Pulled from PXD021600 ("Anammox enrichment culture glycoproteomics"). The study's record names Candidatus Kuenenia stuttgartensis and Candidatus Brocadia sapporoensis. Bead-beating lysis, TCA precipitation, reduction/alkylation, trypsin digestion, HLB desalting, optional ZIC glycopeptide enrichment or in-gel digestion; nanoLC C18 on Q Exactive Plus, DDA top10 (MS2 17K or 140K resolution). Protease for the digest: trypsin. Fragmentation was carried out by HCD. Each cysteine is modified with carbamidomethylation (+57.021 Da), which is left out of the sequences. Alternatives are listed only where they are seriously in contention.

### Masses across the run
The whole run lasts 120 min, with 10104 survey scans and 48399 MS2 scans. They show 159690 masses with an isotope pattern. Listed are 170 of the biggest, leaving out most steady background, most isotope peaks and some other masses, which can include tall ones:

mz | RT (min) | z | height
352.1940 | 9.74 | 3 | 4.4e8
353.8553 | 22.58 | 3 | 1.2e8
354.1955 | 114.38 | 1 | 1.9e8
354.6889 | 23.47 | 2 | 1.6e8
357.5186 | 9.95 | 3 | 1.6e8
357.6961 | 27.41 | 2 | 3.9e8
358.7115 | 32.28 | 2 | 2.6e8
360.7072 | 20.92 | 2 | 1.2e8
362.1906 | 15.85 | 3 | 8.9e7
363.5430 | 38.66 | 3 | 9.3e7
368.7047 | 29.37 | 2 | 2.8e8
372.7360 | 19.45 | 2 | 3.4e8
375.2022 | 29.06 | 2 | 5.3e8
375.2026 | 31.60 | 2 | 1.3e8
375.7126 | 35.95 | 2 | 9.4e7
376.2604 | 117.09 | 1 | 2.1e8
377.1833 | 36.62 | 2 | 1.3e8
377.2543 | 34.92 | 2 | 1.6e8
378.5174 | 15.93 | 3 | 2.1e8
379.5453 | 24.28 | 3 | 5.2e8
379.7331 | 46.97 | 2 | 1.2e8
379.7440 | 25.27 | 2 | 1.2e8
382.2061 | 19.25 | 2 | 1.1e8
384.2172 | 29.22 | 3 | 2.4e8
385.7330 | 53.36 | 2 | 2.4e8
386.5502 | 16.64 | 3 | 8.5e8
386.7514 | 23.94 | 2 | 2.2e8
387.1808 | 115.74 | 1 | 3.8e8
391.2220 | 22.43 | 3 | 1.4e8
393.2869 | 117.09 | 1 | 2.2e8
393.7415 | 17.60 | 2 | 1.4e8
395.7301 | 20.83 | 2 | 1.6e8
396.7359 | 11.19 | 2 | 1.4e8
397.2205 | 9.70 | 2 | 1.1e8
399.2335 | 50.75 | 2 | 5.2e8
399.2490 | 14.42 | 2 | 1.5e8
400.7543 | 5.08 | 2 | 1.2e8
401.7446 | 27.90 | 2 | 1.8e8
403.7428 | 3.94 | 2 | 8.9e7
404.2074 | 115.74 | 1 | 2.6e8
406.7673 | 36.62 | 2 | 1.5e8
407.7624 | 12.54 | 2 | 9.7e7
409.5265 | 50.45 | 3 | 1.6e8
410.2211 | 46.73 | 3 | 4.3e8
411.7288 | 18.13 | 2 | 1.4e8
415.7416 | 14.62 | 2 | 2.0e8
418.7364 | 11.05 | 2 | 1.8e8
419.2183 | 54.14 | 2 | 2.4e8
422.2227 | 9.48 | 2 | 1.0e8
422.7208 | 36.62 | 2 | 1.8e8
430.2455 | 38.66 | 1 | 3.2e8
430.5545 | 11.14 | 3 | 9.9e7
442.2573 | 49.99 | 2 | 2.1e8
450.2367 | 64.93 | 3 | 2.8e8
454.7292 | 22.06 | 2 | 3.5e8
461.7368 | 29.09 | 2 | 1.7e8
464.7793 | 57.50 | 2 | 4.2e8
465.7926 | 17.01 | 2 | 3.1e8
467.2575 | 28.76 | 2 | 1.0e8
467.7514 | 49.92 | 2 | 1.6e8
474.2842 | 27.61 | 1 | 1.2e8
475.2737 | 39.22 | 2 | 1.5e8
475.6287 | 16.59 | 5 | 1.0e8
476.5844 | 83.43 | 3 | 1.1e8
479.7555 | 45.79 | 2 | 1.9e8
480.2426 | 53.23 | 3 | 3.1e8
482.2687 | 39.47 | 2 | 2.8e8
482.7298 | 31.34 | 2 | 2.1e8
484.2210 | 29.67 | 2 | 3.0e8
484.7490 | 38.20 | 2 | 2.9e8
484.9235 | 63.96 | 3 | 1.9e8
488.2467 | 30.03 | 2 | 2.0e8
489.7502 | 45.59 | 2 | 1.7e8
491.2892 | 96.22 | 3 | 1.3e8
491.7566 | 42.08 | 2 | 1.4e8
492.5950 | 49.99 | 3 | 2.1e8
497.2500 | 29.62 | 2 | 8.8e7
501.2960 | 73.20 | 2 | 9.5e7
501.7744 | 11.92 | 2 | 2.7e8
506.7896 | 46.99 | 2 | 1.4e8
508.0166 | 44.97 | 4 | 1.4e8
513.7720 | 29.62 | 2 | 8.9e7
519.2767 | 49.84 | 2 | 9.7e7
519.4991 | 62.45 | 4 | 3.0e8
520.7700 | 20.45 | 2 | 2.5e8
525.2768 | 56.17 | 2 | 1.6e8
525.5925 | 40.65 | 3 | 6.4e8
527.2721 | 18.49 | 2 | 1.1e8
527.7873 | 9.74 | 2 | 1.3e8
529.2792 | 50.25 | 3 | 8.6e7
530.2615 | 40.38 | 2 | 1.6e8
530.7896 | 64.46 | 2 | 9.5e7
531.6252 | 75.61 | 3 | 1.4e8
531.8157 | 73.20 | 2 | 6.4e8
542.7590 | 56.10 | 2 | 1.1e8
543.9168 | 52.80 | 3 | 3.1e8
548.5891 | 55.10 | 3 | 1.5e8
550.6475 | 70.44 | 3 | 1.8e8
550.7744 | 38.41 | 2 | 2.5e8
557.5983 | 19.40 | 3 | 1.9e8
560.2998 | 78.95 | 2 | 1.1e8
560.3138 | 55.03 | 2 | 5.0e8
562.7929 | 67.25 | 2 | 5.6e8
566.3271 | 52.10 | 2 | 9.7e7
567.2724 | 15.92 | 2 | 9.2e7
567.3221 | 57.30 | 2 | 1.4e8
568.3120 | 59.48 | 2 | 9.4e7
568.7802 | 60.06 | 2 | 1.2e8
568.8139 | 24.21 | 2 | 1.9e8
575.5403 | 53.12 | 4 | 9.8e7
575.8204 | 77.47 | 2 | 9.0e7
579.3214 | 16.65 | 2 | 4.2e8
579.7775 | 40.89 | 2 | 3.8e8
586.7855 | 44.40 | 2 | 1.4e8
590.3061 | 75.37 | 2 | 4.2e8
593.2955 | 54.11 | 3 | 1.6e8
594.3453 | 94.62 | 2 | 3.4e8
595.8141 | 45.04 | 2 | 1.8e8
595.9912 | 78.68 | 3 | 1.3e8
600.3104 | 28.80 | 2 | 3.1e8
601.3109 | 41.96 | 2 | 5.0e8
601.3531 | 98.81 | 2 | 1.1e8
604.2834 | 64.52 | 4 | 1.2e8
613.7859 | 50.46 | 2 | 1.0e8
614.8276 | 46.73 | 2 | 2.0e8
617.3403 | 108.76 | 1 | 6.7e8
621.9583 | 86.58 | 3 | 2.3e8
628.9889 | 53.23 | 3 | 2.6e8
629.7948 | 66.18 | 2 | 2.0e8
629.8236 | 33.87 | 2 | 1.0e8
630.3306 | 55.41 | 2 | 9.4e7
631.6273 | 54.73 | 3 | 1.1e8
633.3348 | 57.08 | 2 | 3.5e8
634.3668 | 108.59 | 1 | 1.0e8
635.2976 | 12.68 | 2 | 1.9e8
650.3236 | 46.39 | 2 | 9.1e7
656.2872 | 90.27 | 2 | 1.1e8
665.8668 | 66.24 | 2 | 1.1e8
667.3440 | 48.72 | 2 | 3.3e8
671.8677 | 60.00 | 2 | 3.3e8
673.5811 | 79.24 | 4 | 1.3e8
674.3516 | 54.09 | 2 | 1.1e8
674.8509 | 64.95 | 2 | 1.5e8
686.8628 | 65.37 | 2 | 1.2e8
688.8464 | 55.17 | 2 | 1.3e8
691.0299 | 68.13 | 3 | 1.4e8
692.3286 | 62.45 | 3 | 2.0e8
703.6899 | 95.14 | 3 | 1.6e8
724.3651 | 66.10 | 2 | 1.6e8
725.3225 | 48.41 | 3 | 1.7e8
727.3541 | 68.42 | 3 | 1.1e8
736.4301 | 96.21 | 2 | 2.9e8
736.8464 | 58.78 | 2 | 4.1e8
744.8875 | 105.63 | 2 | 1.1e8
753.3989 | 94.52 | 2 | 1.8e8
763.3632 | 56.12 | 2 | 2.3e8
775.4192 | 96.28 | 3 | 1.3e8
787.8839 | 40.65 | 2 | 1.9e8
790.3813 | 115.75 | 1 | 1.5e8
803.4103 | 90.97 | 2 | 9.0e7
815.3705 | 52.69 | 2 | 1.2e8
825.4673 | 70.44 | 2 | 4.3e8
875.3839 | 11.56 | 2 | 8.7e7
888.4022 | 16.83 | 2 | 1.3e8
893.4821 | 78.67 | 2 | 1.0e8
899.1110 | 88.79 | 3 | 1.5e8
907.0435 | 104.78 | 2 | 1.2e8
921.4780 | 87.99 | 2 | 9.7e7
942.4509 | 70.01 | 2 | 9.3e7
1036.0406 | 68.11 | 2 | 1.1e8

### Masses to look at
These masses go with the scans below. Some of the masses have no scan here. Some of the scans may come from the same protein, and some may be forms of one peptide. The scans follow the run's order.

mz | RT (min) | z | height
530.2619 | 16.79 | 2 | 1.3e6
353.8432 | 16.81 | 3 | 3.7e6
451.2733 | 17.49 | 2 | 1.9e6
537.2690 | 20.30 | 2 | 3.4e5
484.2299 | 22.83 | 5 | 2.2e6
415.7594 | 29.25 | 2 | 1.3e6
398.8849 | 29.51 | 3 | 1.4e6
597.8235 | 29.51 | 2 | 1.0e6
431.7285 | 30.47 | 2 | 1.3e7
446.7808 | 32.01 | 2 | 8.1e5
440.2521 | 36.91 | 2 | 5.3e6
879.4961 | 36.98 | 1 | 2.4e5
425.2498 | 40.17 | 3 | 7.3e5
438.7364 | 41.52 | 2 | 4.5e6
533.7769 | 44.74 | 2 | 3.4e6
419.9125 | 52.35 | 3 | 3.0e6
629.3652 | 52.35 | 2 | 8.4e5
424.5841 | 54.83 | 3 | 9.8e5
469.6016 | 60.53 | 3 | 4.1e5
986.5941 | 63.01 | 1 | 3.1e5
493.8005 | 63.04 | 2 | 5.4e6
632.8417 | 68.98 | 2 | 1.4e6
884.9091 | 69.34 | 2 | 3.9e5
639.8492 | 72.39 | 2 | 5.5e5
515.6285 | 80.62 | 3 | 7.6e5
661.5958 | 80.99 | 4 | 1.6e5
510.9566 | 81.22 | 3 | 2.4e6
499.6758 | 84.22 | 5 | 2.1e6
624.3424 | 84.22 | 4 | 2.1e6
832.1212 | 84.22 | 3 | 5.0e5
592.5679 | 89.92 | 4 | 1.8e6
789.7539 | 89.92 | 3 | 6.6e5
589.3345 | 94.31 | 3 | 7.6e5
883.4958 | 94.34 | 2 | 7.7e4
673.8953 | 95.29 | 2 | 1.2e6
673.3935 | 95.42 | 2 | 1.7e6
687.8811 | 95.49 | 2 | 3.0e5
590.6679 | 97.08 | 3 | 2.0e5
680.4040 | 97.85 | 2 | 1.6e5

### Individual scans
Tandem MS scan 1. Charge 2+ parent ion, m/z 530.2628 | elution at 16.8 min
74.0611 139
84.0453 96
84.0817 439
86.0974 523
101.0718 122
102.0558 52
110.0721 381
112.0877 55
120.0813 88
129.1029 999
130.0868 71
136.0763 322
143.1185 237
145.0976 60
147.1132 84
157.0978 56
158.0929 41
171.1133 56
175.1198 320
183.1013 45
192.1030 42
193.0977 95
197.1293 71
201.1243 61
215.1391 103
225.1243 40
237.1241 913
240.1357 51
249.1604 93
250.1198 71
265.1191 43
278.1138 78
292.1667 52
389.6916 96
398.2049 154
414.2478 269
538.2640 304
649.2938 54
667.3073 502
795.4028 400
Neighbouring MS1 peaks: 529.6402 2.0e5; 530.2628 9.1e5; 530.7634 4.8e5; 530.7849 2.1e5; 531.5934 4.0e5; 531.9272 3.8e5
Call: TYKESFER
Chance of being right: 0.99
Annotated peaks:
175.12	y1
538.26	y4
667.31	y5
795.40	y6
398.20	y6 2+
265.12	b2
158.09	y1-NH3
649.29	y5-H2O
389.69	y6-NH3 2+
74.06	a1
237.12	a2
292.17	internal YK
84.05	E-H2O immonium
84.08	K-NH3 immonium
102.06	E immonium
112.09	R-NH3 immonium
120.08	F immonium
136.08	Y immonium

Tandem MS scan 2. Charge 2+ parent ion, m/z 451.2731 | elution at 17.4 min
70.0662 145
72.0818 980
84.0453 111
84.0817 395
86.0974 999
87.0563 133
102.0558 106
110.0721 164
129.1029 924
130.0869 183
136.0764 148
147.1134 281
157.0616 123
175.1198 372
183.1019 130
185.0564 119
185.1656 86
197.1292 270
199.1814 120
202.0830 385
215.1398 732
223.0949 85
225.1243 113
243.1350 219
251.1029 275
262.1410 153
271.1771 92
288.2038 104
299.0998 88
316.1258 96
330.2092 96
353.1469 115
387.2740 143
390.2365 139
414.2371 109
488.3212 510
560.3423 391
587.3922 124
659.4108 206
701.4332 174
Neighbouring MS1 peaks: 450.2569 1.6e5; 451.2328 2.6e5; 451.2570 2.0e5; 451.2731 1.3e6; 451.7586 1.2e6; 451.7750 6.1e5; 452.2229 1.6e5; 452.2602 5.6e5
Call: ELVGLKDK
Chance of being right: 0.99
Annotated peaks:
147.11	y1
262.14	y2
390.24	y3
560.34	y5
659.41	y6
330.21	y6 2+
243.14	b2
129.10	y1-H2O
130.09	y1-NH3
225.12	b2-H2O
102.06	a1
215.14	a2
414.24	internal GLKD
72.08	V immonium
84.05	E-H2O immonium
84.08	K-NH3 immonium
86.10	L/I immonium

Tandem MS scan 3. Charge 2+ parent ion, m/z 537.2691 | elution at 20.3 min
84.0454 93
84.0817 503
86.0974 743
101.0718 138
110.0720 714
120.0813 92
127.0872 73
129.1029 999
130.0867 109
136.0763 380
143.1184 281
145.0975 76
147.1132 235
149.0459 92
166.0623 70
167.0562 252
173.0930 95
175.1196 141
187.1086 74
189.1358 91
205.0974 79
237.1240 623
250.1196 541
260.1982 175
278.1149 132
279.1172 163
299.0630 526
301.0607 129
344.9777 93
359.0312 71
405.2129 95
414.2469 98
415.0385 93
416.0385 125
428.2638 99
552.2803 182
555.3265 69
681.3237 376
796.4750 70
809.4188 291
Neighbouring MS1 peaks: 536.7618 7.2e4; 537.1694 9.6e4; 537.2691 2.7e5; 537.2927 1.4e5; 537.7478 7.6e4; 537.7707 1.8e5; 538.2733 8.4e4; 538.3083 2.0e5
Against scan 1, this peptide measures about 14.01 Da heavier. Recurring here: that scan's y1. Shifted by that mass, divided by the ion's charge: that scan's y4 to 552.28, y5 to 681.32, y6 to 809.42, y6 2+ to 405.21.
Call: TYKESFE(me)R
Chance of being right: 0.65
Also possible: something else - 0.35
Annotated peaks:
175.12	y1
552.28	y4
681.32	y5
809.42	y6
405.21	y6 2+
237.12	a2
84.05	E-H2O immonium
84.08	K-NH3 immonium
120.08	F immonium
136.08	Y immonium

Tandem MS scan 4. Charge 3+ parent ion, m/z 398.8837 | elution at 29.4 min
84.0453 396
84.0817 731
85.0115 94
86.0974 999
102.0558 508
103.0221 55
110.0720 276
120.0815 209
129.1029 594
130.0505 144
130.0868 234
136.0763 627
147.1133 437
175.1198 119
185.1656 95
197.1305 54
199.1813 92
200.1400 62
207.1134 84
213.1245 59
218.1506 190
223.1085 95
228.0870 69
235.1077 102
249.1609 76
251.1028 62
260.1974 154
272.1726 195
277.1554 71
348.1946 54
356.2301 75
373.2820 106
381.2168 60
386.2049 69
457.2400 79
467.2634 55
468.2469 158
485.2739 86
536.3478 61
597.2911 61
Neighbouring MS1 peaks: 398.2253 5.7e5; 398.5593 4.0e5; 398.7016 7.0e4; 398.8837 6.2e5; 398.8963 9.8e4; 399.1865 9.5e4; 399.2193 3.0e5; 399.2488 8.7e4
Call: KNIELESYAK
Chance of being right: 0.98
Annotated peaks:
147.11	y1
218.15	y2
381.22	y3
468.25	y4
597.29	y5
356.23	b3
485.27	b4
129.10	y1-H2O
130.09	y1-NH3
200.14	y2-H2O
467.26	b4-H2O
84.05	E-H2O immonium
84.08	K-NH3 immonium
86.10	L/I immonium
102.06	E immonium
136.08	Y immonium
Likely interfering peptide: KQEAEAYLIK, 3+, precursor 398.23. Ions: y2 260.20, y3 373.28, b3 386.20, b4 457.24, y4 536.35

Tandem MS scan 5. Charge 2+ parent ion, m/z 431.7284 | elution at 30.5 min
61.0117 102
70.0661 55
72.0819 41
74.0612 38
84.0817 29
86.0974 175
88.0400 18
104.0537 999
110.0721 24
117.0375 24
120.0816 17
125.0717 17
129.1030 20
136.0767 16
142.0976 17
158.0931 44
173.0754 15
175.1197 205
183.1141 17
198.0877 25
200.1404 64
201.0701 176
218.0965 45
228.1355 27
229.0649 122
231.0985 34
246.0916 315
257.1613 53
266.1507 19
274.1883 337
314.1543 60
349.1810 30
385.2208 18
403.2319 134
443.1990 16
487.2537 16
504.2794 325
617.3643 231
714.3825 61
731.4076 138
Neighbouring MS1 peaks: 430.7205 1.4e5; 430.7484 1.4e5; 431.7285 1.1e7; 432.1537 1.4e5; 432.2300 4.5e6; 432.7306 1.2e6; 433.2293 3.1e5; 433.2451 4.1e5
Call: MNTIDLR
Chance of being right: 0.50
Also possible: something else - 0.50
Annotated peaks:
175.12	y1
403.23	y3
617.36	y5
731.41	y6
246.09	b2
158.09	y1-NH3
385.22	y3-H2O
714.38	y6-NH3
229.06	b2-NH3
443.20	b4-NH3
218.10	a2
74.06	T immonium
86.10	L/I immonium
88.04	D immonium
104.05	M immonium

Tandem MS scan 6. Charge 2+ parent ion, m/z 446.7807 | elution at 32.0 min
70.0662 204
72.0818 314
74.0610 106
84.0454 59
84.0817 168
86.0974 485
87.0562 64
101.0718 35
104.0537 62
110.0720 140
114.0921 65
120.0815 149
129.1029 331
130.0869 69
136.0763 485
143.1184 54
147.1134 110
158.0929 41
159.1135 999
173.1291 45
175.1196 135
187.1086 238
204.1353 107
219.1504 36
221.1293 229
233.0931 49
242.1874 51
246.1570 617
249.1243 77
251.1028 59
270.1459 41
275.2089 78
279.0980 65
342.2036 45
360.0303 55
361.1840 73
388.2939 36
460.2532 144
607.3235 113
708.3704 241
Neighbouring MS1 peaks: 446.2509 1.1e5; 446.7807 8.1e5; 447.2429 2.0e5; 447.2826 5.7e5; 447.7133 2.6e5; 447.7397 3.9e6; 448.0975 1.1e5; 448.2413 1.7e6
Call: YDLIIKK
Chance of being right: 0.95
Annotated peaks:
147.11	y1
275.21	y2
388.29	y3
279.10	b2
129.10	y1-H2O
130.09	y1-NH3
251.10	a2
342.20	internal DLI
84.08	K-NH3 immonium
86.10	L/I immonium
136.08	Y immonium

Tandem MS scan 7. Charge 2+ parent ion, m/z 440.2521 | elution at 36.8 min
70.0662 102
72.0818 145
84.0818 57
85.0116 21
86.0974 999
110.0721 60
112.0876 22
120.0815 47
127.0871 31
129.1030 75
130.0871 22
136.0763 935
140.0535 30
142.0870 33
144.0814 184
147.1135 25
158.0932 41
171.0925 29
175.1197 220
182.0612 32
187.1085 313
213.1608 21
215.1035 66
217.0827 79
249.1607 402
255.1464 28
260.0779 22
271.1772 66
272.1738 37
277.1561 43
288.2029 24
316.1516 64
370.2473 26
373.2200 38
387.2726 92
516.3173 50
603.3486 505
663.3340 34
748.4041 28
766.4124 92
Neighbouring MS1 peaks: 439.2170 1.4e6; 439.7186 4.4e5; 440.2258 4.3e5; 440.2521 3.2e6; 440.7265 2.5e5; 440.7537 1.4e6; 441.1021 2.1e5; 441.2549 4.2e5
Call: LYSEVLR
Chance of being right: 0.99
Annotated peaks:
175.12	y1
288.20	y2
387.27	y3
516.32	y4
603.35	y5
766.41	y6
277.16	b2
158.09	y1-NH3
271.18	y2-NH3
370.25	y3-NH3
748.40	y6-H2O
249.16	a2
213.16	internal VL
217.08	internal SE
316.15	internal SEV
72.08	V immonium
86.10	L/I immonium
112.09	R-NH3 immonium
136.08	Y immonium

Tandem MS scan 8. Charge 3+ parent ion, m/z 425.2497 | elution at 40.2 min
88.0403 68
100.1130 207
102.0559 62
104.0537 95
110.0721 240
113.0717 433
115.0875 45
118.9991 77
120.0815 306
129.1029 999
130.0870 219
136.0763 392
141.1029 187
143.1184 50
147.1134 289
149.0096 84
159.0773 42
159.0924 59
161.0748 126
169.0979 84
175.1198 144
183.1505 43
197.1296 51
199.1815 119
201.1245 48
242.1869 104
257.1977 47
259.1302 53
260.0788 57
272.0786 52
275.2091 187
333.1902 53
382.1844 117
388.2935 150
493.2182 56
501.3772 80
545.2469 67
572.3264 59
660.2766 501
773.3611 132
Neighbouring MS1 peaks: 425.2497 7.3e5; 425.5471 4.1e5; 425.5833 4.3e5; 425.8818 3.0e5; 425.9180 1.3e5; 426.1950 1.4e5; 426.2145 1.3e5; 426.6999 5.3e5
Relative to scan 6, the neutral mass is about 381.18 Da heavier. Recurring here: that scan's y1, y2 and y3. Shifted by that mass: scan 6's b2 to 660.28 (b5 here).
Call: (pyro)-QNRYDLIIKK
Chance of being right: 0.99
Annotated peaks:
147.11	y1
275.21	y2
388.29	y3
501.38	y4
382.18	b3
545.25	b4
660.28	b5
773.36	b6
129.10	y1-H2O
130.09	y1-NH3
257.20	y2-H2O
88.04	D immonium
136.08	Y immonium

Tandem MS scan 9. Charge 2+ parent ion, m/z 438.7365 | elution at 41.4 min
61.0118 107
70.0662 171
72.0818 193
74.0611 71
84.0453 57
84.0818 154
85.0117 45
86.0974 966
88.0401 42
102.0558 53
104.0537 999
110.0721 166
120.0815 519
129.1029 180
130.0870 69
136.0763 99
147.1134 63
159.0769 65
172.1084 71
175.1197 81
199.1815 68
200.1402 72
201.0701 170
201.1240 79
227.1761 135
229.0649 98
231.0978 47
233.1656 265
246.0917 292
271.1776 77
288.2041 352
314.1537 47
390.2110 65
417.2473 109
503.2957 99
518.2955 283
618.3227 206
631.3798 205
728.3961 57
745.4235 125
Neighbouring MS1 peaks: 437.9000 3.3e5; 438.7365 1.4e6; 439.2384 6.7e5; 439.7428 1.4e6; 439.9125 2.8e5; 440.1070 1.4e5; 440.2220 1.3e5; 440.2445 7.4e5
Call: not identified

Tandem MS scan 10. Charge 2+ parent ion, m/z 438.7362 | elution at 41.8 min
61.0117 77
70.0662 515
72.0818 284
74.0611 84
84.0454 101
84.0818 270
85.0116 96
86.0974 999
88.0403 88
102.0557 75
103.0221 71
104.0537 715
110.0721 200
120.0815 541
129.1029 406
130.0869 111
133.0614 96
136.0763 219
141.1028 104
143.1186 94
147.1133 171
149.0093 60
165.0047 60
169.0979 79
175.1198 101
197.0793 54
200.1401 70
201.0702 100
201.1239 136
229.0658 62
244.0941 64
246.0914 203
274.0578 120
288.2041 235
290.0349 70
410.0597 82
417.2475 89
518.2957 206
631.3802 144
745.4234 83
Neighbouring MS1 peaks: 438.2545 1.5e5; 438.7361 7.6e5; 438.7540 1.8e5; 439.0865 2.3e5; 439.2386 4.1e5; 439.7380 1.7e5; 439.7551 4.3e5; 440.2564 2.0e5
Call: unidentified

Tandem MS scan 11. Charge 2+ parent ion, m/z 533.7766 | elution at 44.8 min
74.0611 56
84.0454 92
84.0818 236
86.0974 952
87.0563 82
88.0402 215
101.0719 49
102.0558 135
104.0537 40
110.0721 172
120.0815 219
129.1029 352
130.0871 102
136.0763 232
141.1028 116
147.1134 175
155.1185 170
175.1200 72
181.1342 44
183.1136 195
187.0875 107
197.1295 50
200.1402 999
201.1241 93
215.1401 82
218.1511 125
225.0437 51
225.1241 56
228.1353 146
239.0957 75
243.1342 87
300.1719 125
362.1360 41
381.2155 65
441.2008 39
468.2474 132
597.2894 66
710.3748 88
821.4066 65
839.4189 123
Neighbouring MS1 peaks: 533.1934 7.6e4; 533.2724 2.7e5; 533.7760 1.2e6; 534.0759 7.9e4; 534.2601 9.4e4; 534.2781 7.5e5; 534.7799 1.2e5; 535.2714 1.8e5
Compared with scan 4, the neutral mass is about 128.09 Da lighter. Shared peaks include scan 4's y1, y2, y3, y4 and y5. Shifted by that mass: that scan's b3 to 228.14 (b2 here).
Call: NIELESYAK
Chance of being right: 0.99
Annotated peaks:
147.11	y1
218.15	y2
381.22	y3
468.25	y4
597.29	y5
710.37	y6
839.42	y7
228.14	b2
129.10	y1-H2O
130.09	y1-NH3
201.12	y2-NH3
821.41	y7-H2O
87.06	a1
200.14	a2
215.14	internal IE-CO
225.12	internal IE-H2O
243.13	internal IE
84.05	E-H2O immonium
84.08	K-NH3 immonium
86.10	L/I immonium
102.06	E immonium
136.08	Y immonium

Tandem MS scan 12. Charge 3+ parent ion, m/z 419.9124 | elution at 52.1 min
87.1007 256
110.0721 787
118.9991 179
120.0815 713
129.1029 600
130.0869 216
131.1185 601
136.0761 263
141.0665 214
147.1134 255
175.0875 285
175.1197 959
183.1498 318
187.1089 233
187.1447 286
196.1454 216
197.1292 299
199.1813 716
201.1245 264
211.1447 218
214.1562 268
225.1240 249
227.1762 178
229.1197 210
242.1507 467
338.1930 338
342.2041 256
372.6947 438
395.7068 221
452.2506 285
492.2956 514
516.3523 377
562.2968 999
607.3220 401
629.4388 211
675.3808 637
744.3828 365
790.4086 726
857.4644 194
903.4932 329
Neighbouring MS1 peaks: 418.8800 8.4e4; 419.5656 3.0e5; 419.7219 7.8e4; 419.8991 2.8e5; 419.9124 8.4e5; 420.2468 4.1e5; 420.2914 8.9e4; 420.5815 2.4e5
Call: IQLLDLGSKDR
Chance of being right: 0.99
Annotated peaks:
175.12	y1
562.30	y5
675.38	y6
338.19	y6 2+
790.41	y7
395.71	y7 2+
903.49	y8
452.25	y8 2+
242.15	b2
225.12	b2-NH3
214.16	a2
342.20	internal LLD

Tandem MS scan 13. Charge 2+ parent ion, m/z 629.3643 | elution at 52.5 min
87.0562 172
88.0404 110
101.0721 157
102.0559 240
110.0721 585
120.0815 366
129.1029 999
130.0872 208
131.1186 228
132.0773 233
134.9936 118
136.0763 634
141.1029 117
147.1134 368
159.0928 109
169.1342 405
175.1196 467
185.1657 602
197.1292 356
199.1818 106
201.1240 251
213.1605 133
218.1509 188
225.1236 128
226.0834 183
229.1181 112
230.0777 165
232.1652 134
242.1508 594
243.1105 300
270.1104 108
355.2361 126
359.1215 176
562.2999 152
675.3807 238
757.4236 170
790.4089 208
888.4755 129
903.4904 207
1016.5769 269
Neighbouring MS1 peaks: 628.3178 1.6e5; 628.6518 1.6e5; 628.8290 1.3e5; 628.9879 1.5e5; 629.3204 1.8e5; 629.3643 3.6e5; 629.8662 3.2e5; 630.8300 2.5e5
The same neutral mass as scan 12, at another charge and at about the same time. The peaks in common include that scan's b2, y1, y5, y6, y7 and y8.
Call: IQLLDLGSKDR
Chance of being right: 0.99
Annotated peaks:
175.12	y1
562.30	y5
675.38	y6
790.41	y7
903.49	y8
1016.58	y9
242.15	b2
355.24	b3
225.12	b2-NH3
88.04	D immonium
101.07	Q immonium

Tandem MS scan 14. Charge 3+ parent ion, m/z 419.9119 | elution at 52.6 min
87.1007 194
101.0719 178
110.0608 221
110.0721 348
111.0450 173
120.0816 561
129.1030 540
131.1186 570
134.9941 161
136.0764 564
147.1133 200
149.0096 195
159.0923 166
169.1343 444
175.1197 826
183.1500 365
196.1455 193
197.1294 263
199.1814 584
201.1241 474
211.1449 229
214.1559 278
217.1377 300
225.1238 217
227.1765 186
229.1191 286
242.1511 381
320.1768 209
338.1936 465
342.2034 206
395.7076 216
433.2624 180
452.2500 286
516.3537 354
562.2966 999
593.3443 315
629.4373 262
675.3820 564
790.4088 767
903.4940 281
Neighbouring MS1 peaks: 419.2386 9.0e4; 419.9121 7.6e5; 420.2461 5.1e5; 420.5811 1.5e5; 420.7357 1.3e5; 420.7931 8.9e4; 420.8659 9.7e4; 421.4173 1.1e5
Same neutral mass as scan 13, at another charge and at about the same time. Shared peaks include that scan's b2, y1, y5, y6, y7 and y8.
Call: IQLLDLGSKDR
Chance of being right: 0.99
Annotated peaks:
175.12	y1
562.30	y5
675.38	y6
338.19	y6 2+
790.41	y7
395.71	y7 2+
903.49	y8
452.25	y8 2+
242.15	b2
225.12	b2-NH3
214.16	a2
342.20	internal LLD
101.07	Q immonium

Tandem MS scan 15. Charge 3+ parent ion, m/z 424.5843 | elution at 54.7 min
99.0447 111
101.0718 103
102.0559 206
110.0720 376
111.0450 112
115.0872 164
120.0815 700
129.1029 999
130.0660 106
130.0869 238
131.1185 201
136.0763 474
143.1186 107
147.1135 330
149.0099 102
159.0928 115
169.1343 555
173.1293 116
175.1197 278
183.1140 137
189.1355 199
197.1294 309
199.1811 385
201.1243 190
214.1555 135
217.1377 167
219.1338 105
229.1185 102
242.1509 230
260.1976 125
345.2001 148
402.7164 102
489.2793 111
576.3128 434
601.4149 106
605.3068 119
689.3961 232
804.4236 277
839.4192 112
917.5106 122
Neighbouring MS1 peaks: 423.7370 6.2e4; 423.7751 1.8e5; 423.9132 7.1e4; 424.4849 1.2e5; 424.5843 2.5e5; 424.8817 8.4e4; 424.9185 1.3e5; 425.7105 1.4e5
Call: IQLLDLGSKD(me)R
Chance of being right: 0.35
Also possible: IQLLDLGSK(me)DR - 0.30; IQLLDLGSKDR(me) - 0.20
Annotated peaks (top candidate):
175.12	y1
576.31	y5
689.40	y6
345.20	y6 2+
804.42	y7
402.72	y7 2+
917.51	y8
242.15	b2
214.16	a2
101.07	Q immonium

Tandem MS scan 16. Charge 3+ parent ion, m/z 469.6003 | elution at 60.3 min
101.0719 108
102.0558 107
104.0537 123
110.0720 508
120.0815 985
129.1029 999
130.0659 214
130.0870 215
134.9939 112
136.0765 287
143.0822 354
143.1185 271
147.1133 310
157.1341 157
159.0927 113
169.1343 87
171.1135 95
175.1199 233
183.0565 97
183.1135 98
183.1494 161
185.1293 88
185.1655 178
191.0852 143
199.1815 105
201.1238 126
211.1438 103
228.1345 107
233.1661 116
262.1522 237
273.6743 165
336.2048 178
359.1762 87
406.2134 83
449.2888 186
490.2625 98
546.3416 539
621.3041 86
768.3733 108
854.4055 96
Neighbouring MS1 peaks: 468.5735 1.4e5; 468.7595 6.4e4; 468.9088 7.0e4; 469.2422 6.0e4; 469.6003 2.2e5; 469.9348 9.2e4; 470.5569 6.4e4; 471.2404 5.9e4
Call: not identified

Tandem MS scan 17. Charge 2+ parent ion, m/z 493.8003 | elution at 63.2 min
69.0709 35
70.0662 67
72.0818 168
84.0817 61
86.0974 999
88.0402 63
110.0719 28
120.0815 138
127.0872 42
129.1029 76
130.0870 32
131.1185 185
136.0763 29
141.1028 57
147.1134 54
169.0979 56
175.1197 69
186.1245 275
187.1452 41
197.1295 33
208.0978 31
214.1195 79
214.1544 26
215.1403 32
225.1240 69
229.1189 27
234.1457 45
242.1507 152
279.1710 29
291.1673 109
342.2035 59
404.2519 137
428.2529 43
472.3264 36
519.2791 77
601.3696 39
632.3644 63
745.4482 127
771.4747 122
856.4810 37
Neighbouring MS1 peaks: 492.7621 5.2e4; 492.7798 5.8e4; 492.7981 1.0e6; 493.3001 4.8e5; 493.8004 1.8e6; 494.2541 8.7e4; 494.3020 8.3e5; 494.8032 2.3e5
Against scan 14, this peptide measures about 271.13 Da lighter. The peaks in common include that scan's b2. Shifted by that mass: that scan's y5 to 291.17 (y3 here), y6 to 404.25 (y4 here), y7 to 519.28 (y5 here), y8 to 632.36 (y6 here).
Call: IQLLDLGSK
Chance of being right: 0.99
Annotated peaks:
147.11	y1
234.15	y2
291.17	y3
404.25	y4
519.28	y5
632.36	y6
745.45	y7
242.15	b2
129.10	y1-H2O
130.09	y1-NH3
856.48	y8-NH3
428.25	y8-H2O 2+
225.12	b2-NH3
214.15	a2
229.12	internal LD
342.20	internal LLD
84.08	K-NH3 immonium
86.10	L/I immonium
88.04	D immonium

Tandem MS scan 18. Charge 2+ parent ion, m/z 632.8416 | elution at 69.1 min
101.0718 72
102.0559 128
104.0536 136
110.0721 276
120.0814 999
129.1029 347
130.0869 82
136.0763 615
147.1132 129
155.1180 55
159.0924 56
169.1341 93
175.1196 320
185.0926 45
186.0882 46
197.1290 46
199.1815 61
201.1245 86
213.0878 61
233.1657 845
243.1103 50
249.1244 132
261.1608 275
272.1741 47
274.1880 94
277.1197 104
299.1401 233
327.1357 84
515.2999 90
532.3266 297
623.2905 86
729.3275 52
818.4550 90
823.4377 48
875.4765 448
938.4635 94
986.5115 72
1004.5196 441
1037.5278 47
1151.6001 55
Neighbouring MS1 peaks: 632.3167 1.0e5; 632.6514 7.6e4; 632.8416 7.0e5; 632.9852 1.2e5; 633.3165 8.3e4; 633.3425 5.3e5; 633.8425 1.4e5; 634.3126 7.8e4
Call: LFEGGQTPLFR
Chance of being right: 0.99
Annotated peaks:
175.12	y1
532.33	y4
818.46	y7
875.48	y8
1004.52	y9
261.16	b2
515.30	y4-NH3
986.51	y9-H2O
233.17	a2
186.09	internal GQ
243.11	internal GGQ
249.12	internal FE-CO
277.12	internal FE
101.07	Q immonium
102.06	E immonium
120.08	F immonium

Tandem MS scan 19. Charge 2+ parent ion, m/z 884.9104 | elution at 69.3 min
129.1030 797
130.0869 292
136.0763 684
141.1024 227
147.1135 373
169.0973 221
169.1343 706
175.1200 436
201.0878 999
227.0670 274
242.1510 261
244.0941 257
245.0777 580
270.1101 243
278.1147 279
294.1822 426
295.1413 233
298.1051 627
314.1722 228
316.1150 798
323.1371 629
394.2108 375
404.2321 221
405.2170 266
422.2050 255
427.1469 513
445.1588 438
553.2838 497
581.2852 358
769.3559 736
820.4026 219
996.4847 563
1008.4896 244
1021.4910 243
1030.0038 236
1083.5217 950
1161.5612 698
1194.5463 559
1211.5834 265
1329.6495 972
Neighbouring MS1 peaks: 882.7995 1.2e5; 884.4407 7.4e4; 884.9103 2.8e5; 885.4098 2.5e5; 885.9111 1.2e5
Call: EDAELQSGGISEMQFK
Chance of being right: 0.99
Annotated peaks:
147.11	y1
294.18	y2
553.28	y4
769.36	y6
996.48	y9
1083.52	y10
1211.58	y11
245.08	b2
316.12	b3
445.16	b4
129.10	y1-H2O
130.09	y1-NH3
404.23	y3-H2O
405.22	y3-NH3
1194.55	y11-NH3
227.07	b2-H2O
298.11	b3-H2O
427.15	b4-H2O
201.09	internal AE
242.15	internal LQ
314.17	internal AEL

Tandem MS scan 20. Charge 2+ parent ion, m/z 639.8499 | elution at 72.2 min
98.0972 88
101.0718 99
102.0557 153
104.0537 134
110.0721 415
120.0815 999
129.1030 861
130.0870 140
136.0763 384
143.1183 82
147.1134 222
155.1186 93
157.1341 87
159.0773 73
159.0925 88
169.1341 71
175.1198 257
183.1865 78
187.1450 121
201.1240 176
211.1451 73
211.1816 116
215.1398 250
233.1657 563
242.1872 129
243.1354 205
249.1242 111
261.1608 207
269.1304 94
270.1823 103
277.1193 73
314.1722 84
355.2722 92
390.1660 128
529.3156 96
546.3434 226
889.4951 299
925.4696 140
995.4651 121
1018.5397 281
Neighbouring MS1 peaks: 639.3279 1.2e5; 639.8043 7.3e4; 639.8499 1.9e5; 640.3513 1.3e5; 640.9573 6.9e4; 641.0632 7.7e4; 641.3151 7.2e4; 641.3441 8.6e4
Call: no peptide assigned

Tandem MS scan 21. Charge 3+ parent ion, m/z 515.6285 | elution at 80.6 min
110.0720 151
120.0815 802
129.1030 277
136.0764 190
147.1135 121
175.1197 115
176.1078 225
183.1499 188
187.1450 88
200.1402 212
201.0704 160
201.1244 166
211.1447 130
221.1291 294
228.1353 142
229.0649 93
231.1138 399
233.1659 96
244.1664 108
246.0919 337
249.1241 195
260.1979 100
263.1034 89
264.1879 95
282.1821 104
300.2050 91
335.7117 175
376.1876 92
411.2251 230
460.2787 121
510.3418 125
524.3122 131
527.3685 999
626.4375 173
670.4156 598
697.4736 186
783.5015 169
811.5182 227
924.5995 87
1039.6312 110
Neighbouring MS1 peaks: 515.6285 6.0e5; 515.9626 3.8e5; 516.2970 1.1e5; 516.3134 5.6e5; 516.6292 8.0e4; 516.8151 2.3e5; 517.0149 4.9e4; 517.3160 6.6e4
Call: MNLFDLNAVPIK(me)R
Chance of being right: 0.85
Also possible: something else - 0.15
Annotated peaks:
175.12	y1
527.37	y4
264.19	y4 2+
626.44	y5
697.47	y6
811.52	y7
924.60	y8
1039.63	y9
246.09	b2
300.21	y2-NH3
510.34	y4-NH3
229.06	b2-NH3
183.15	internal PI-CO
200.14	internal NL-CO
211.14	internal PI
228.14	internal NL
263.10	internal FD
376.19	internal LFD
120.08	F immonium

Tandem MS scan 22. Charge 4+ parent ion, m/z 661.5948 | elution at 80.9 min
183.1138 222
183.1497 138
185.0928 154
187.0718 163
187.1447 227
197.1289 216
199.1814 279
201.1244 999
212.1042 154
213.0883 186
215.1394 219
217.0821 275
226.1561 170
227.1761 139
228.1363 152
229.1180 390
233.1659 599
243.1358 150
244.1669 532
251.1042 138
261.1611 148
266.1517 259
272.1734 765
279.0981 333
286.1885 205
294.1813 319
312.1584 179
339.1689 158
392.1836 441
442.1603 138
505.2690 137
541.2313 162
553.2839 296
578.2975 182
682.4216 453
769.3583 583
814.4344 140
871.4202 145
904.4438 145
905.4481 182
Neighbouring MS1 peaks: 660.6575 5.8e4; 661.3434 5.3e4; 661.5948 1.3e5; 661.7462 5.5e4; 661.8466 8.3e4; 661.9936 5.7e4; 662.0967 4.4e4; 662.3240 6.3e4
Call: YDLIIKKEDAELQSGGISEMQFK with an M+1 precursor
Chance of being right: 0.90
Annotated peaks:
294.18	y2
553.28	y4
769.36	y6
279.10	b2
392.18	b3
505.27	b4
251.10	a2
228.14	internal GGI

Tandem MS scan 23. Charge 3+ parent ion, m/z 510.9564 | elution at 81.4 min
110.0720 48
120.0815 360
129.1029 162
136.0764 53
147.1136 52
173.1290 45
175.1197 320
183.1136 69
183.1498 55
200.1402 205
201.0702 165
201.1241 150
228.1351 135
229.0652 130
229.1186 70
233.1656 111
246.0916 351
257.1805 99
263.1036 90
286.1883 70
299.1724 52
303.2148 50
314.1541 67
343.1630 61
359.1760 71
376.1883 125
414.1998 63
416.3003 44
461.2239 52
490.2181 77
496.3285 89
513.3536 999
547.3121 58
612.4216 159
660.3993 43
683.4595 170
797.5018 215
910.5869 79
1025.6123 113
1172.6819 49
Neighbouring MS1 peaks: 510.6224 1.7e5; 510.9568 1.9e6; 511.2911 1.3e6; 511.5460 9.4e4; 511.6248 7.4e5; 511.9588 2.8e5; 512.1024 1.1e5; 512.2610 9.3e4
Compared with scan 21, this peptide measures about 14.02 Da lighter. Recurring here: scan 21's b2 and y1. Moved by the same mass, divided by the ion's charge: that scan's y4 to 513.35, y4 2+ to 257.18, y5 to 612.42, y6 to 683.46, y7 to 797.50.
Call: MNLFDLNAVPIKR
Chance of being right: 0.99
Annotated peaks:
175.12	y1
303.21	y2
416.30	y3
513.35	y4
257.18	y4 2+
612.42	y5
683.46	y6
797.50	y7
910.59	y8
1025.61	y9
1172.68	y10
246.09	b2
359.18	b3
286.19	y2-NH3
200.14	y3-NH3 2+
496.33	y4-NH3
229.07	b2-NH3
201.12	internal DL-CO
228.14	internal NL
229.12	internal DL
263.10	internal FD
299.17	internal LNA
343.16	internal DLN
376.19	internal LFD
414.20	internal DLNA
120.08	F immonium

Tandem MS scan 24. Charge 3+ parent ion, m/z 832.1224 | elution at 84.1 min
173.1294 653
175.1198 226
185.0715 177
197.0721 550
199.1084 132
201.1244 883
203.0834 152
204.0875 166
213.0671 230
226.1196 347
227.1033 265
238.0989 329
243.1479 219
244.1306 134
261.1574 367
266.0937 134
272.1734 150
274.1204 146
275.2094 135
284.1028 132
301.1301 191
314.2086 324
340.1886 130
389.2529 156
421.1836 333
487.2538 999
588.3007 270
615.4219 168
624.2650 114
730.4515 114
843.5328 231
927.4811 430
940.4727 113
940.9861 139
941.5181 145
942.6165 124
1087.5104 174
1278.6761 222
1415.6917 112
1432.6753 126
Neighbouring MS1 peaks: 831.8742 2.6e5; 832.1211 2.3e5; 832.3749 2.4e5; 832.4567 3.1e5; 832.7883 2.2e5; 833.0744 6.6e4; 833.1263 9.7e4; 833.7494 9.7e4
Call: TVLYHSDGVDITNHVIDLLNKK
Chance of being right: 0.90
Annotated peaks:
275.21	y2
389.25	y3
615.42	y5
730.45	y6
843.53	y7
942.62	y8
201.12	b2
314.21	b3
1087.51	b10
1415.69	b13
940.47	b17 2+
173.13	a2

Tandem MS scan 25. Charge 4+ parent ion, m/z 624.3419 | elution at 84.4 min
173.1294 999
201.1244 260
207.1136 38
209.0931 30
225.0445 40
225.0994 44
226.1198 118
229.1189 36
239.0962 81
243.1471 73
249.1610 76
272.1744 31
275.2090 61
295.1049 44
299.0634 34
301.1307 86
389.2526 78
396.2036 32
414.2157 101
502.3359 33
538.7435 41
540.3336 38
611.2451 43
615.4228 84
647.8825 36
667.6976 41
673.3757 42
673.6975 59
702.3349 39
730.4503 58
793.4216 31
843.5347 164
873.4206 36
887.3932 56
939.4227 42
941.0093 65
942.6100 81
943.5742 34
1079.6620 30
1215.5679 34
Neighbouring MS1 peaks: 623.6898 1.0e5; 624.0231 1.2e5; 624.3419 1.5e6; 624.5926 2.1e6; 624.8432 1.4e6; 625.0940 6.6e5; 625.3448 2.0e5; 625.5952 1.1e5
Same neutral mass as scan 24, in a different charge state and at about the same time. Recurring here: that scan's b2, y2, y3, y5, y6, y7 and y8.
Call: TVLYHSDGVDITNHVIDLLNKK
Chance of being right: 0.99
Annotated peaks:
275.21	y2
389.25	y3
502.34	y4
615.42	y5
730.45	y6
843.53	y7
942.61	y8
1079.66	y9
540.33	y9 2+
647.88	y11 2+
941.01	y17 2+
201.12	b2
873.42	b8
173.13	a2
225.10	internal HS
229.12	internal DI
243.15	internal NK
301.13	internal YH
414.22	internal LYH

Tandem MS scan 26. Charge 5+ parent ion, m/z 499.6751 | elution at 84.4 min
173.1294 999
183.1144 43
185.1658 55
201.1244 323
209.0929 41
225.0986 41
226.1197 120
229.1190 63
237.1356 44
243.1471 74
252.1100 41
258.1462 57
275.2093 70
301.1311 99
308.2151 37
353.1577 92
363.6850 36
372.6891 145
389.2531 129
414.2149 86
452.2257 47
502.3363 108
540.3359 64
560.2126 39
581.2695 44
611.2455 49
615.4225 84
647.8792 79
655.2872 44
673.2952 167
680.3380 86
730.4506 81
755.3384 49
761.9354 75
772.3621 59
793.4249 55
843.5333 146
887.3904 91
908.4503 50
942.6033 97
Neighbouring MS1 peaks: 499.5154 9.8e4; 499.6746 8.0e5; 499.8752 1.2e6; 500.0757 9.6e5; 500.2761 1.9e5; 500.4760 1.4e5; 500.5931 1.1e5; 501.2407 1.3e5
Same neutral mass as scan 25, at another charge and at about the same time. The peaks in common include scan 25's y3, y4, y5, y6, y7, y8, y9 2+ and y11 2+.
Call: TVLYHSDGVDITNHVIDLLNKK
Chance of being right: 0.99
Annotated peaks:
275.21	y2
389.25	y3
502.34	y4
615.42	y5
308.22	y5 2+
730.45	y6
843.53	y7
942.60	y8
540.34	y9 2+
647.88	y11 2+
761.94	y13 2+
201.12	b2
183.11	b2-H2O
173.13	a2
225.10	internal HS
229.12	internal DI
237.14	internal HV
243.15	internal NK
252.11	internal NH
301.13	internal YH
353.16	internal TNH
414.21	internal LYH
452.23	internal TNHV

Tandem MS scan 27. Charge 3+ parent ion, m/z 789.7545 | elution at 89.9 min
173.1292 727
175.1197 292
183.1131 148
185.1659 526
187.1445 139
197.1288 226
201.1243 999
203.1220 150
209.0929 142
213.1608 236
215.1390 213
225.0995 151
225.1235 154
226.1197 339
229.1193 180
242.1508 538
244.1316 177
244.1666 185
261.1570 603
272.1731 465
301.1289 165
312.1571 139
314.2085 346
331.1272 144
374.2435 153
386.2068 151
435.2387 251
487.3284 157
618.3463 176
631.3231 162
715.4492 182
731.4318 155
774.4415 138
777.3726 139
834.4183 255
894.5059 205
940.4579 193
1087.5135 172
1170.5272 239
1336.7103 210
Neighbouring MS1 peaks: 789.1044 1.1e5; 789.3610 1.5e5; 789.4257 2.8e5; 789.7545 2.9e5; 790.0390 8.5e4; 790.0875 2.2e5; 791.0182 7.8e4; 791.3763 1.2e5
Call: TVLYHSDGVDITNHVIDLLNK with an M+1 precursor
Chance of being right: 0.85
Also possible: something else - 0.15
Annotated peaks:
261.16	y2
374.24	y3
487.33	y4
244.17	y4 2+
201.12	b2
314.21	b3
1087.51	b10
940.46	b17 2+
244.13	y2-NH3
183.11	b2-H2O
173.13	a2

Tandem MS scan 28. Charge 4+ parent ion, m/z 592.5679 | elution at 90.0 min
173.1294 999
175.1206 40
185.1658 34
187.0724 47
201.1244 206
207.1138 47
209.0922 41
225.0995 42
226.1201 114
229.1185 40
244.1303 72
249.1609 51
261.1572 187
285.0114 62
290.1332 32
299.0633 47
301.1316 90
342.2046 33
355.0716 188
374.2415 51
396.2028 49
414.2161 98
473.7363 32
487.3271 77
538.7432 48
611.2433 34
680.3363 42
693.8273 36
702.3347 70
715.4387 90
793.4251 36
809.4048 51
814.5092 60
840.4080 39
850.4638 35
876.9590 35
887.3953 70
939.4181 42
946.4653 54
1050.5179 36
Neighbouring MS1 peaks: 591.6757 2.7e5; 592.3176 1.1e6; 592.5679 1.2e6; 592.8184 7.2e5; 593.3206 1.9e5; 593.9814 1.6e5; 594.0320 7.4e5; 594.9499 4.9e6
Call: TVLYHSDGVDITNHVIDLLNK with an M+1 precursor
Chance of being right: 0.90
Annotated peaks:
261.16	y2
374.24	y3
487.33	y4
715.44	y6
814.51	y7
876.96	y16 2+
201.12	b2
244.13	y2-NH3
173.13	a2
225.10	internal HS
229.12	internal DI
301.13	internal YH
342.20	internal IDL
414.22	internal LYH

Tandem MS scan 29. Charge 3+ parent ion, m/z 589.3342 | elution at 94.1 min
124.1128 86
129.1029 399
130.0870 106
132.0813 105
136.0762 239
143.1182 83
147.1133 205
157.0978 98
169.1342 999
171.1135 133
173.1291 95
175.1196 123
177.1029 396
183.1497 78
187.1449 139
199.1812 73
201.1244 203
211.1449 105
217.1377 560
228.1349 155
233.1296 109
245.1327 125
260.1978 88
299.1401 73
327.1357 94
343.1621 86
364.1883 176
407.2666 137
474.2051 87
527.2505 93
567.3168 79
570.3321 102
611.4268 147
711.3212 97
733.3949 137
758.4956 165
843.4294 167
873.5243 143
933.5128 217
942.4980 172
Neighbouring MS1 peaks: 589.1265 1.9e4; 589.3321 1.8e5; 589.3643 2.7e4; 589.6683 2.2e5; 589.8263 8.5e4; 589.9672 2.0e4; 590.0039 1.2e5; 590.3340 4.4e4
Call: IGVVDLNIVFEKYEK
Chance of being right: 0.90
Annotated peaks:
147.11	y1
567.32	y4
843.43	y6
942.50	y7
171.11	b2
129.10	y1-H2O
130.09	y1-NH3
143.12	a2
136.08	Y immonium
Likely interfering peptide: LMSIYYFIK, 2+, precursor 589.32. Ions: b2 245.13, y2 260.20, y3 407.27, y4 570.33, y5 733.39, y7 933.51

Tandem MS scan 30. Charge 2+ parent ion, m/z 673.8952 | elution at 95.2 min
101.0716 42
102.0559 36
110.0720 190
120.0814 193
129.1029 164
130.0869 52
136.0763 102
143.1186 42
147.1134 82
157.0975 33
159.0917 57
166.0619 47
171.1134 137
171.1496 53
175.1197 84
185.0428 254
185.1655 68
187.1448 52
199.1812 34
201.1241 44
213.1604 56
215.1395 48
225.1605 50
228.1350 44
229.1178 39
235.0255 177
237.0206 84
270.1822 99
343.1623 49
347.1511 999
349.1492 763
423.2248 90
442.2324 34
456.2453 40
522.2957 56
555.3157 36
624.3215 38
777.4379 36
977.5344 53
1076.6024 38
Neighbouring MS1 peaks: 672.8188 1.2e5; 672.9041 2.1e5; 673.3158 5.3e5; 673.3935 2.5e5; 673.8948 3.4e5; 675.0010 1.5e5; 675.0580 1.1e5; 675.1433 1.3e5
Call: IGVVDLNIVFEK with an M+1 precursor
Chance of being right: 0.99
Annotated peaks:
147.11	y1
423.22	y3
522.30	y4
977.53	y8
1076.60	y9
171.11	b2
270.18	b3
129.10	y1-H2O
130.09	y1-NH3
143.12	a2
102.06	E immonium
120.08	F immonium

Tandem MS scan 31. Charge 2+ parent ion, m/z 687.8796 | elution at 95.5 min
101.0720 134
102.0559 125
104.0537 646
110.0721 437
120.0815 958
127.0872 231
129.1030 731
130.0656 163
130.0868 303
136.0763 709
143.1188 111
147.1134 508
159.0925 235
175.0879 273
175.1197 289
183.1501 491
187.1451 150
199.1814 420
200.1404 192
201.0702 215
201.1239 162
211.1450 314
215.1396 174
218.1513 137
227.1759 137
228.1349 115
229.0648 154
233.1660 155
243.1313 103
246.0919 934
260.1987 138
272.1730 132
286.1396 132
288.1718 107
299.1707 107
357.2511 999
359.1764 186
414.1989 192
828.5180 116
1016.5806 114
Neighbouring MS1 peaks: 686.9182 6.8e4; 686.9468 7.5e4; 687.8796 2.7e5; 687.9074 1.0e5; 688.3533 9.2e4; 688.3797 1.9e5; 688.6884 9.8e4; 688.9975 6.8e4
Relative to scan 23, the neutral mass is about 156.10 Da lighter. Shared peaks include scan 23's b2 and b3. Shifted by that mass: that scan's y2 to 147.11 (y1 here), y3 to 260.20 (y2 here), y4 to 357.25 (y3 here), y10 to 1016.58 (y9 here).
Call: MNLFDLNAVPIK
Chance of being right: 0.90
Annotated peaks:
147.11	y1
260.20	y2
357.25	y3
1016.58	y9
246.09	b2
359.18	b3
129.10	y1-H2O
130.09	y1-NH3
229.06	b2-NH3
183.15	internal PI-CO
200.14	internal NL-CO
211.15	internal PI
228.13	internal NL
299.17	internal LNA
414.20	internal DLNA
104.05	M immonium
120.08	F immonium

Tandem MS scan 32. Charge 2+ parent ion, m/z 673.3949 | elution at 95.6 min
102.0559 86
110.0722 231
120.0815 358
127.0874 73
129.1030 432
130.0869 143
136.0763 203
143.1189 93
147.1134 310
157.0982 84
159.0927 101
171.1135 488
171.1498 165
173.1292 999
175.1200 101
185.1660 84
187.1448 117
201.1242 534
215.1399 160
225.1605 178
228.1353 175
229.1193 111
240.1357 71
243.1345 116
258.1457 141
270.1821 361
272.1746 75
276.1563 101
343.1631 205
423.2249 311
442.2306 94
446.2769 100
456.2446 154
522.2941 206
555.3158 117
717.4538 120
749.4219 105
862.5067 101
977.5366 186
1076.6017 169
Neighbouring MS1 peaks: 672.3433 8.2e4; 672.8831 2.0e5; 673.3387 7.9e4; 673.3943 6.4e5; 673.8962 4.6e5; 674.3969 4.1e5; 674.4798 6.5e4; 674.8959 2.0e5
Relative to scan 29, this peptide measures about 420.21 Da lighter. The peaks in common include that scan's b2 and y1. Shifted by that mass: scan 29's y6 to 423.22 (y3 here), y7 to 522.29 (y4 here).
Call: IGVVDLNIVFEK
Chance of being right: 0.99
Annotated peaks:
147.11	y1
276.16	y2
423.22	y3
522.29	y4
749.42	y6
862.51	y7
977.54	y8
1076.60	y9
171.11	b2
270.18	b3
129.10	y1-H2O
130.09	y1-NH3
258.15	y2-H2O
143.12	a2
343.16	internal DLN
442.23	internal VDLN
456.24	internal DLNI
102.06	E immonium
120.08	F immonium

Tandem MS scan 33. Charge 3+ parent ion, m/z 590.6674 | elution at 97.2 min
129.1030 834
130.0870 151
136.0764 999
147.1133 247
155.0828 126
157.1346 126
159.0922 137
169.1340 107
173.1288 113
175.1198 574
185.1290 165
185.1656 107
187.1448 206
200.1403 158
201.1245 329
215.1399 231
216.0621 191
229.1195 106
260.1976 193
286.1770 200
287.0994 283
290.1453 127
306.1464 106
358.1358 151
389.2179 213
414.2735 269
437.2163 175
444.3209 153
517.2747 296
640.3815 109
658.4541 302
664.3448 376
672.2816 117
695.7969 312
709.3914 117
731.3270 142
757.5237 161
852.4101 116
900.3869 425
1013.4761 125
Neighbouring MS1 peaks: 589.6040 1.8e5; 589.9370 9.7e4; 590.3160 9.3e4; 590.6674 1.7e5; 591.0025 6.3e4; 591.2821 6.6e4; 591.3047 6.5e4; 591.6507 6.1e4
Call: DIAHFGSGDIVTIAILK
Chance of being right: 0.99
Annotated peaks:
147.11	y1
260.20	y2
187.14	y3 2+
444.32	y4
658.45	y6
757.52	y7
229.12	b2
437.22	b4
900.39	b9
1013.48	b10
129.10	y1-H2O
130.09	y1-NH3
201.12	a2
286.18	internal TIA
Likely interfering peptide: FGTIYSDMGMFQVDR, 3+, precursor 589.60. Ions: y1 175.12, y2 290.15, b3 306.15, y3 389.22, y4 517.27, y5 664.34, y7 852.41

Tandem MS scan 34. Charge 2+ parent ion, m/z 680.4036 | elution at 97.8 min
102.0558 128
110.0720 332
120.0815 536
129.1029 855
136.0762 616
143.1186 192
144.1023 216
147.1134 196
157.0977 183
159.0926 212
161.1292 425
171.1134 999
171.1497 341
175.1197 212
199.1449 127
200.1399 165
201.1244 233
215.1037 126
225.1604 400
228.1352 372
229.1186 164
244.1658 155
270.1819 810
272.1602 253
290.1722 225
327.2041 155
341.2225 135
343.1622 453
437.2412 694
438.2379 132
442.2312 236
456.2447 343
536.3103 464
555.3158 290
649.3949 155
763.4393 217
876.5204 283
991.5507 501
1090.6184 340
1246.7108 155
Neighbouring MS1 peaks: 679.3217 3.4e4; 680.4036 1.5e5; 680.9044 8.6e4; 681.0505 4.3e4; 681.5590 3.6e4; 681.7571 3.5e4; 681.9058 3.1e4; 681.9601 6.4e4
Compared with scan 32, this peptide measures about 14.02 Da heavier. Recurring here: that scan's b2, b3 and y1. Shifted by that mass: that scan's y2 to 290.17, y3 to 437.24, y4 to 536.31, y6 to 763.44, y7 to 876.52.
Call: IGVVDLNIVFE(me)K
Chance of being right: 0.65
Also possible: IGVVDLNIVFEK(me) - 0.25
Annotated peaks (top candidate):
147.11	y1
290.17	y2
437.24	y3
536.31	y4
649.39	y5
763.44	y6
876.52	y7
991.55	y8
1090.62	y9
1246.71	y11
171.11	b2
270.18	b3
129.10	y1-H2O
272.16	y2-H2O
143.12	a2
157.10	internal GV
171.15	internal VV-CO
199.14	internal VV
200.14	internal LN-CO
201.12	internal DL-CO
215.10	internal VD
228.14	internal LN
229.12	internal DL
327.20	internal NIV
341.22	internal LNI
343.16	internal DLN
442.23	internal VDLN
456.24	internal DLNI
120.08	F immonium

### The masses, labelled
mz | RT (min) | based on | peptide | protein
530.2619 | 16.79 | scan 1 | TYKESFER | Outer membrane protein (OmpH-like) (Q1Q7I1)
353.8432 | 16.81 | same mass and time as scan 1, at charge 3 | TYKESFER | Outer membrane protein (OmpH-like) (Q1Q7I1)
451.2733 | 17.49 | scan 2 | ELVGLKDK | Outer membrane protein (OmpH-like) (Q1Q7I1)
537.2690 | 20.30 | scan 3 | TYKESFE(me)R (uncertain) | Outer membrane protein (OmpH-like) (Q1Q7I1), if the peptide is right
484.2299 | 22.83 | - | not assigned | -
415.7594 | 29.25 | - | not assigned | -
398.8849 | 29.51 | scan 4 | KNIELESYAK | Outer membrane protein (OmpH-like) (Q1Q7I1)
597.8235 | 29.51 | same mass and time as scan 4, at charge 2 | KNIELESYAK | Outer membrane protein (OmpH-like) (Q1Q7I1)
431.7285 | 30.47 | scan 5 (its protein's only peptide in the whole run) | MNTIDLR (uncertain) | Uncharacterized protein (Q1Q4P5), if the peptide is right (rests on one peptide)
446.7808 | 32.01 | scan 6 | YDLIIKK | Outer membrane protein (OmpH-like) (Q1Q7I1)
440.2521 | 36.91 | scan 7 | LYSEVLR | Outer membrane protein (OmpH-like) (Q1Q7I1)
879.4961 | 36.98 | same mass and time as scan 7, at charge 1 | LYSEVLR | Outer membrane protein (OmpH-like) (Q1Q7I1)
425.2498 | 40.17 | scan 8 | (pyro)-QNRYDLIIKK | Outer membrane protein (OmpH-like) (Q1Q7I1)
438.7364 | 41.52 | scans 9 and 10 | not assigned | -
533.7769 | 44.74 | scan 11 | NIELESYAK | Outer membrane protein (OmpH-like) (Q1Q7I1)
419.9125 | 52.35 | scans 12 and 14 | IQLLDLGSKDR | Outer membrane protein (OmpH-like) (Q1Q7I1)
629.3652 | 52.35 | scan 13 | IQLLDLGSKDR | Outer membrane protein (OmpH-like) (Q1Q7I1)
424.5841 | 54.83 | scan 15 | IQLLDLGSKD(me)R (site uncertain) | Outer membrane protein (OmpH-like) (Q1Q7I1)
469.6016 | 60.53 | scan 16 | not assigned | -
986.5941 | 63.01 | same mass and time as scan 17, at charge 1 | IQLLDLGSK | Outer membrane protein (OmpH-like) (Q1Q7I1)
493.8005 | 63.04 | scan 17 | IQLLDLGSK | Outer membrane protein (OmpH-like) (Q1Q7I1)
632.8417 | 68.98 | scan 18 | LFEGGQTPLFR | rplO
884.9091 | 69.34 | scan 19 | EDAELQSGGISEMQFK | Outer membrane protein (OmpH-like) (Q1Q7I1)
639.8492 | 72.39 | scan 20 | not assigned | -
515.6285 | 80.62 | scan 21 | MNLFDLNAVPIK(me)R | rplO
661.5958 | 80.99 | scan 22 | YDLIIKKEDAELQSGGISEMQFK with an M+1 precursor | Outer membrane protein (OmpH-like) (Q1Q7I1)
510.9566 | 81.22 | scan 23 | MNLFDLNAVPIKR | rplO
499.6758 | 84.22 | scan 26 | TVLYHSDGVDITNHVIDLLNKK | Outer membrane protein (OmpH-like) (Q1Q7I1)
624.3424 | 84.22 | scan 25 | TVLYHSDGVDITNHVIDLLNKK | Outer membrane protein (OmpH-like) (Q1Q7I1)
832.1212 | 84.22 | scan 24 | TVLYHSDGVDITNHVIDLLNKK | Outer membrane protein (OmpH-like) (Q1Q7I1)
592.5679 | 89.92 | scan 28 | TVLYHSDGVDITNHVIDLLNK with an M+1 precursor | Outer membrane protein (OmpH-like) (Q1Q7I1)
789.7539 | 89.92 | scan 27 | TVLYHSDGVDITNHVIDLLNK with an M+1 precursor | Outer membrane protein (OmpH-like) (Q1Q7I1)
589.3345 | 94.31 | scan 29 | IGVVDLNIVFEKYEK | Outer membrane protein (OmpH-like) (Q1Q7I1)
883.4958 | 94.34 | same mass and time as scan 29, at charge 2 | IGVVDLNIVFEKYEK | Outer membrane protein (OmpH-like) (Q1Q7I1)
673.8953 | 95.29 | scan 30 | IGVVDLNIVFEK with an M+1 precursor | Outer membrane protein (OmpH-like) (Q1Q7I1)
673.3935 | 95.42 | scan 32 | IGVVDLNIVFEK | Outer membrane protein (OmpH-like) (Q1Q7I1)
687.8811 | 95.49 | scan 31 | MNLFDLNAVPIK | rplO
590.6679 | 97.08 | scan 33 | DIAHFGSGDIVTIAILK | rplO
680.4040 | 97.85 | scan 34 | IGVVDLNIVFE(me)K (site uncertain) | Outer membrane protein (OmpH-like) (Q1Q7I1)

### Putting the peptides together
- Scans 1, 2, 4, 6, 7, 8, 11, 12, 13, 14, 15, 17, 19, 22, 24, 25, 26, 27, 28, 29, 30, 32 and 34: 15 peptides of Outer membrane protein (OmpH-like) (kusta0034, Q1Q7I1, Kuenenia stuttgartiensis). These scans cover residues 45-59, 84-102, 112-121, 130-144, 152-177 and 182-203 of its 211 residues. Scan 3 may belong here too.
- Scans 18, 21, 23, 31 and 33: 4 peptides of Large ribosomal subunit protein uL15 (rplO, Q1Q158, Kuenenia stuttgartiensis). These scans cover residues 1-13, 49-59 and 81-97 of its 147 residues.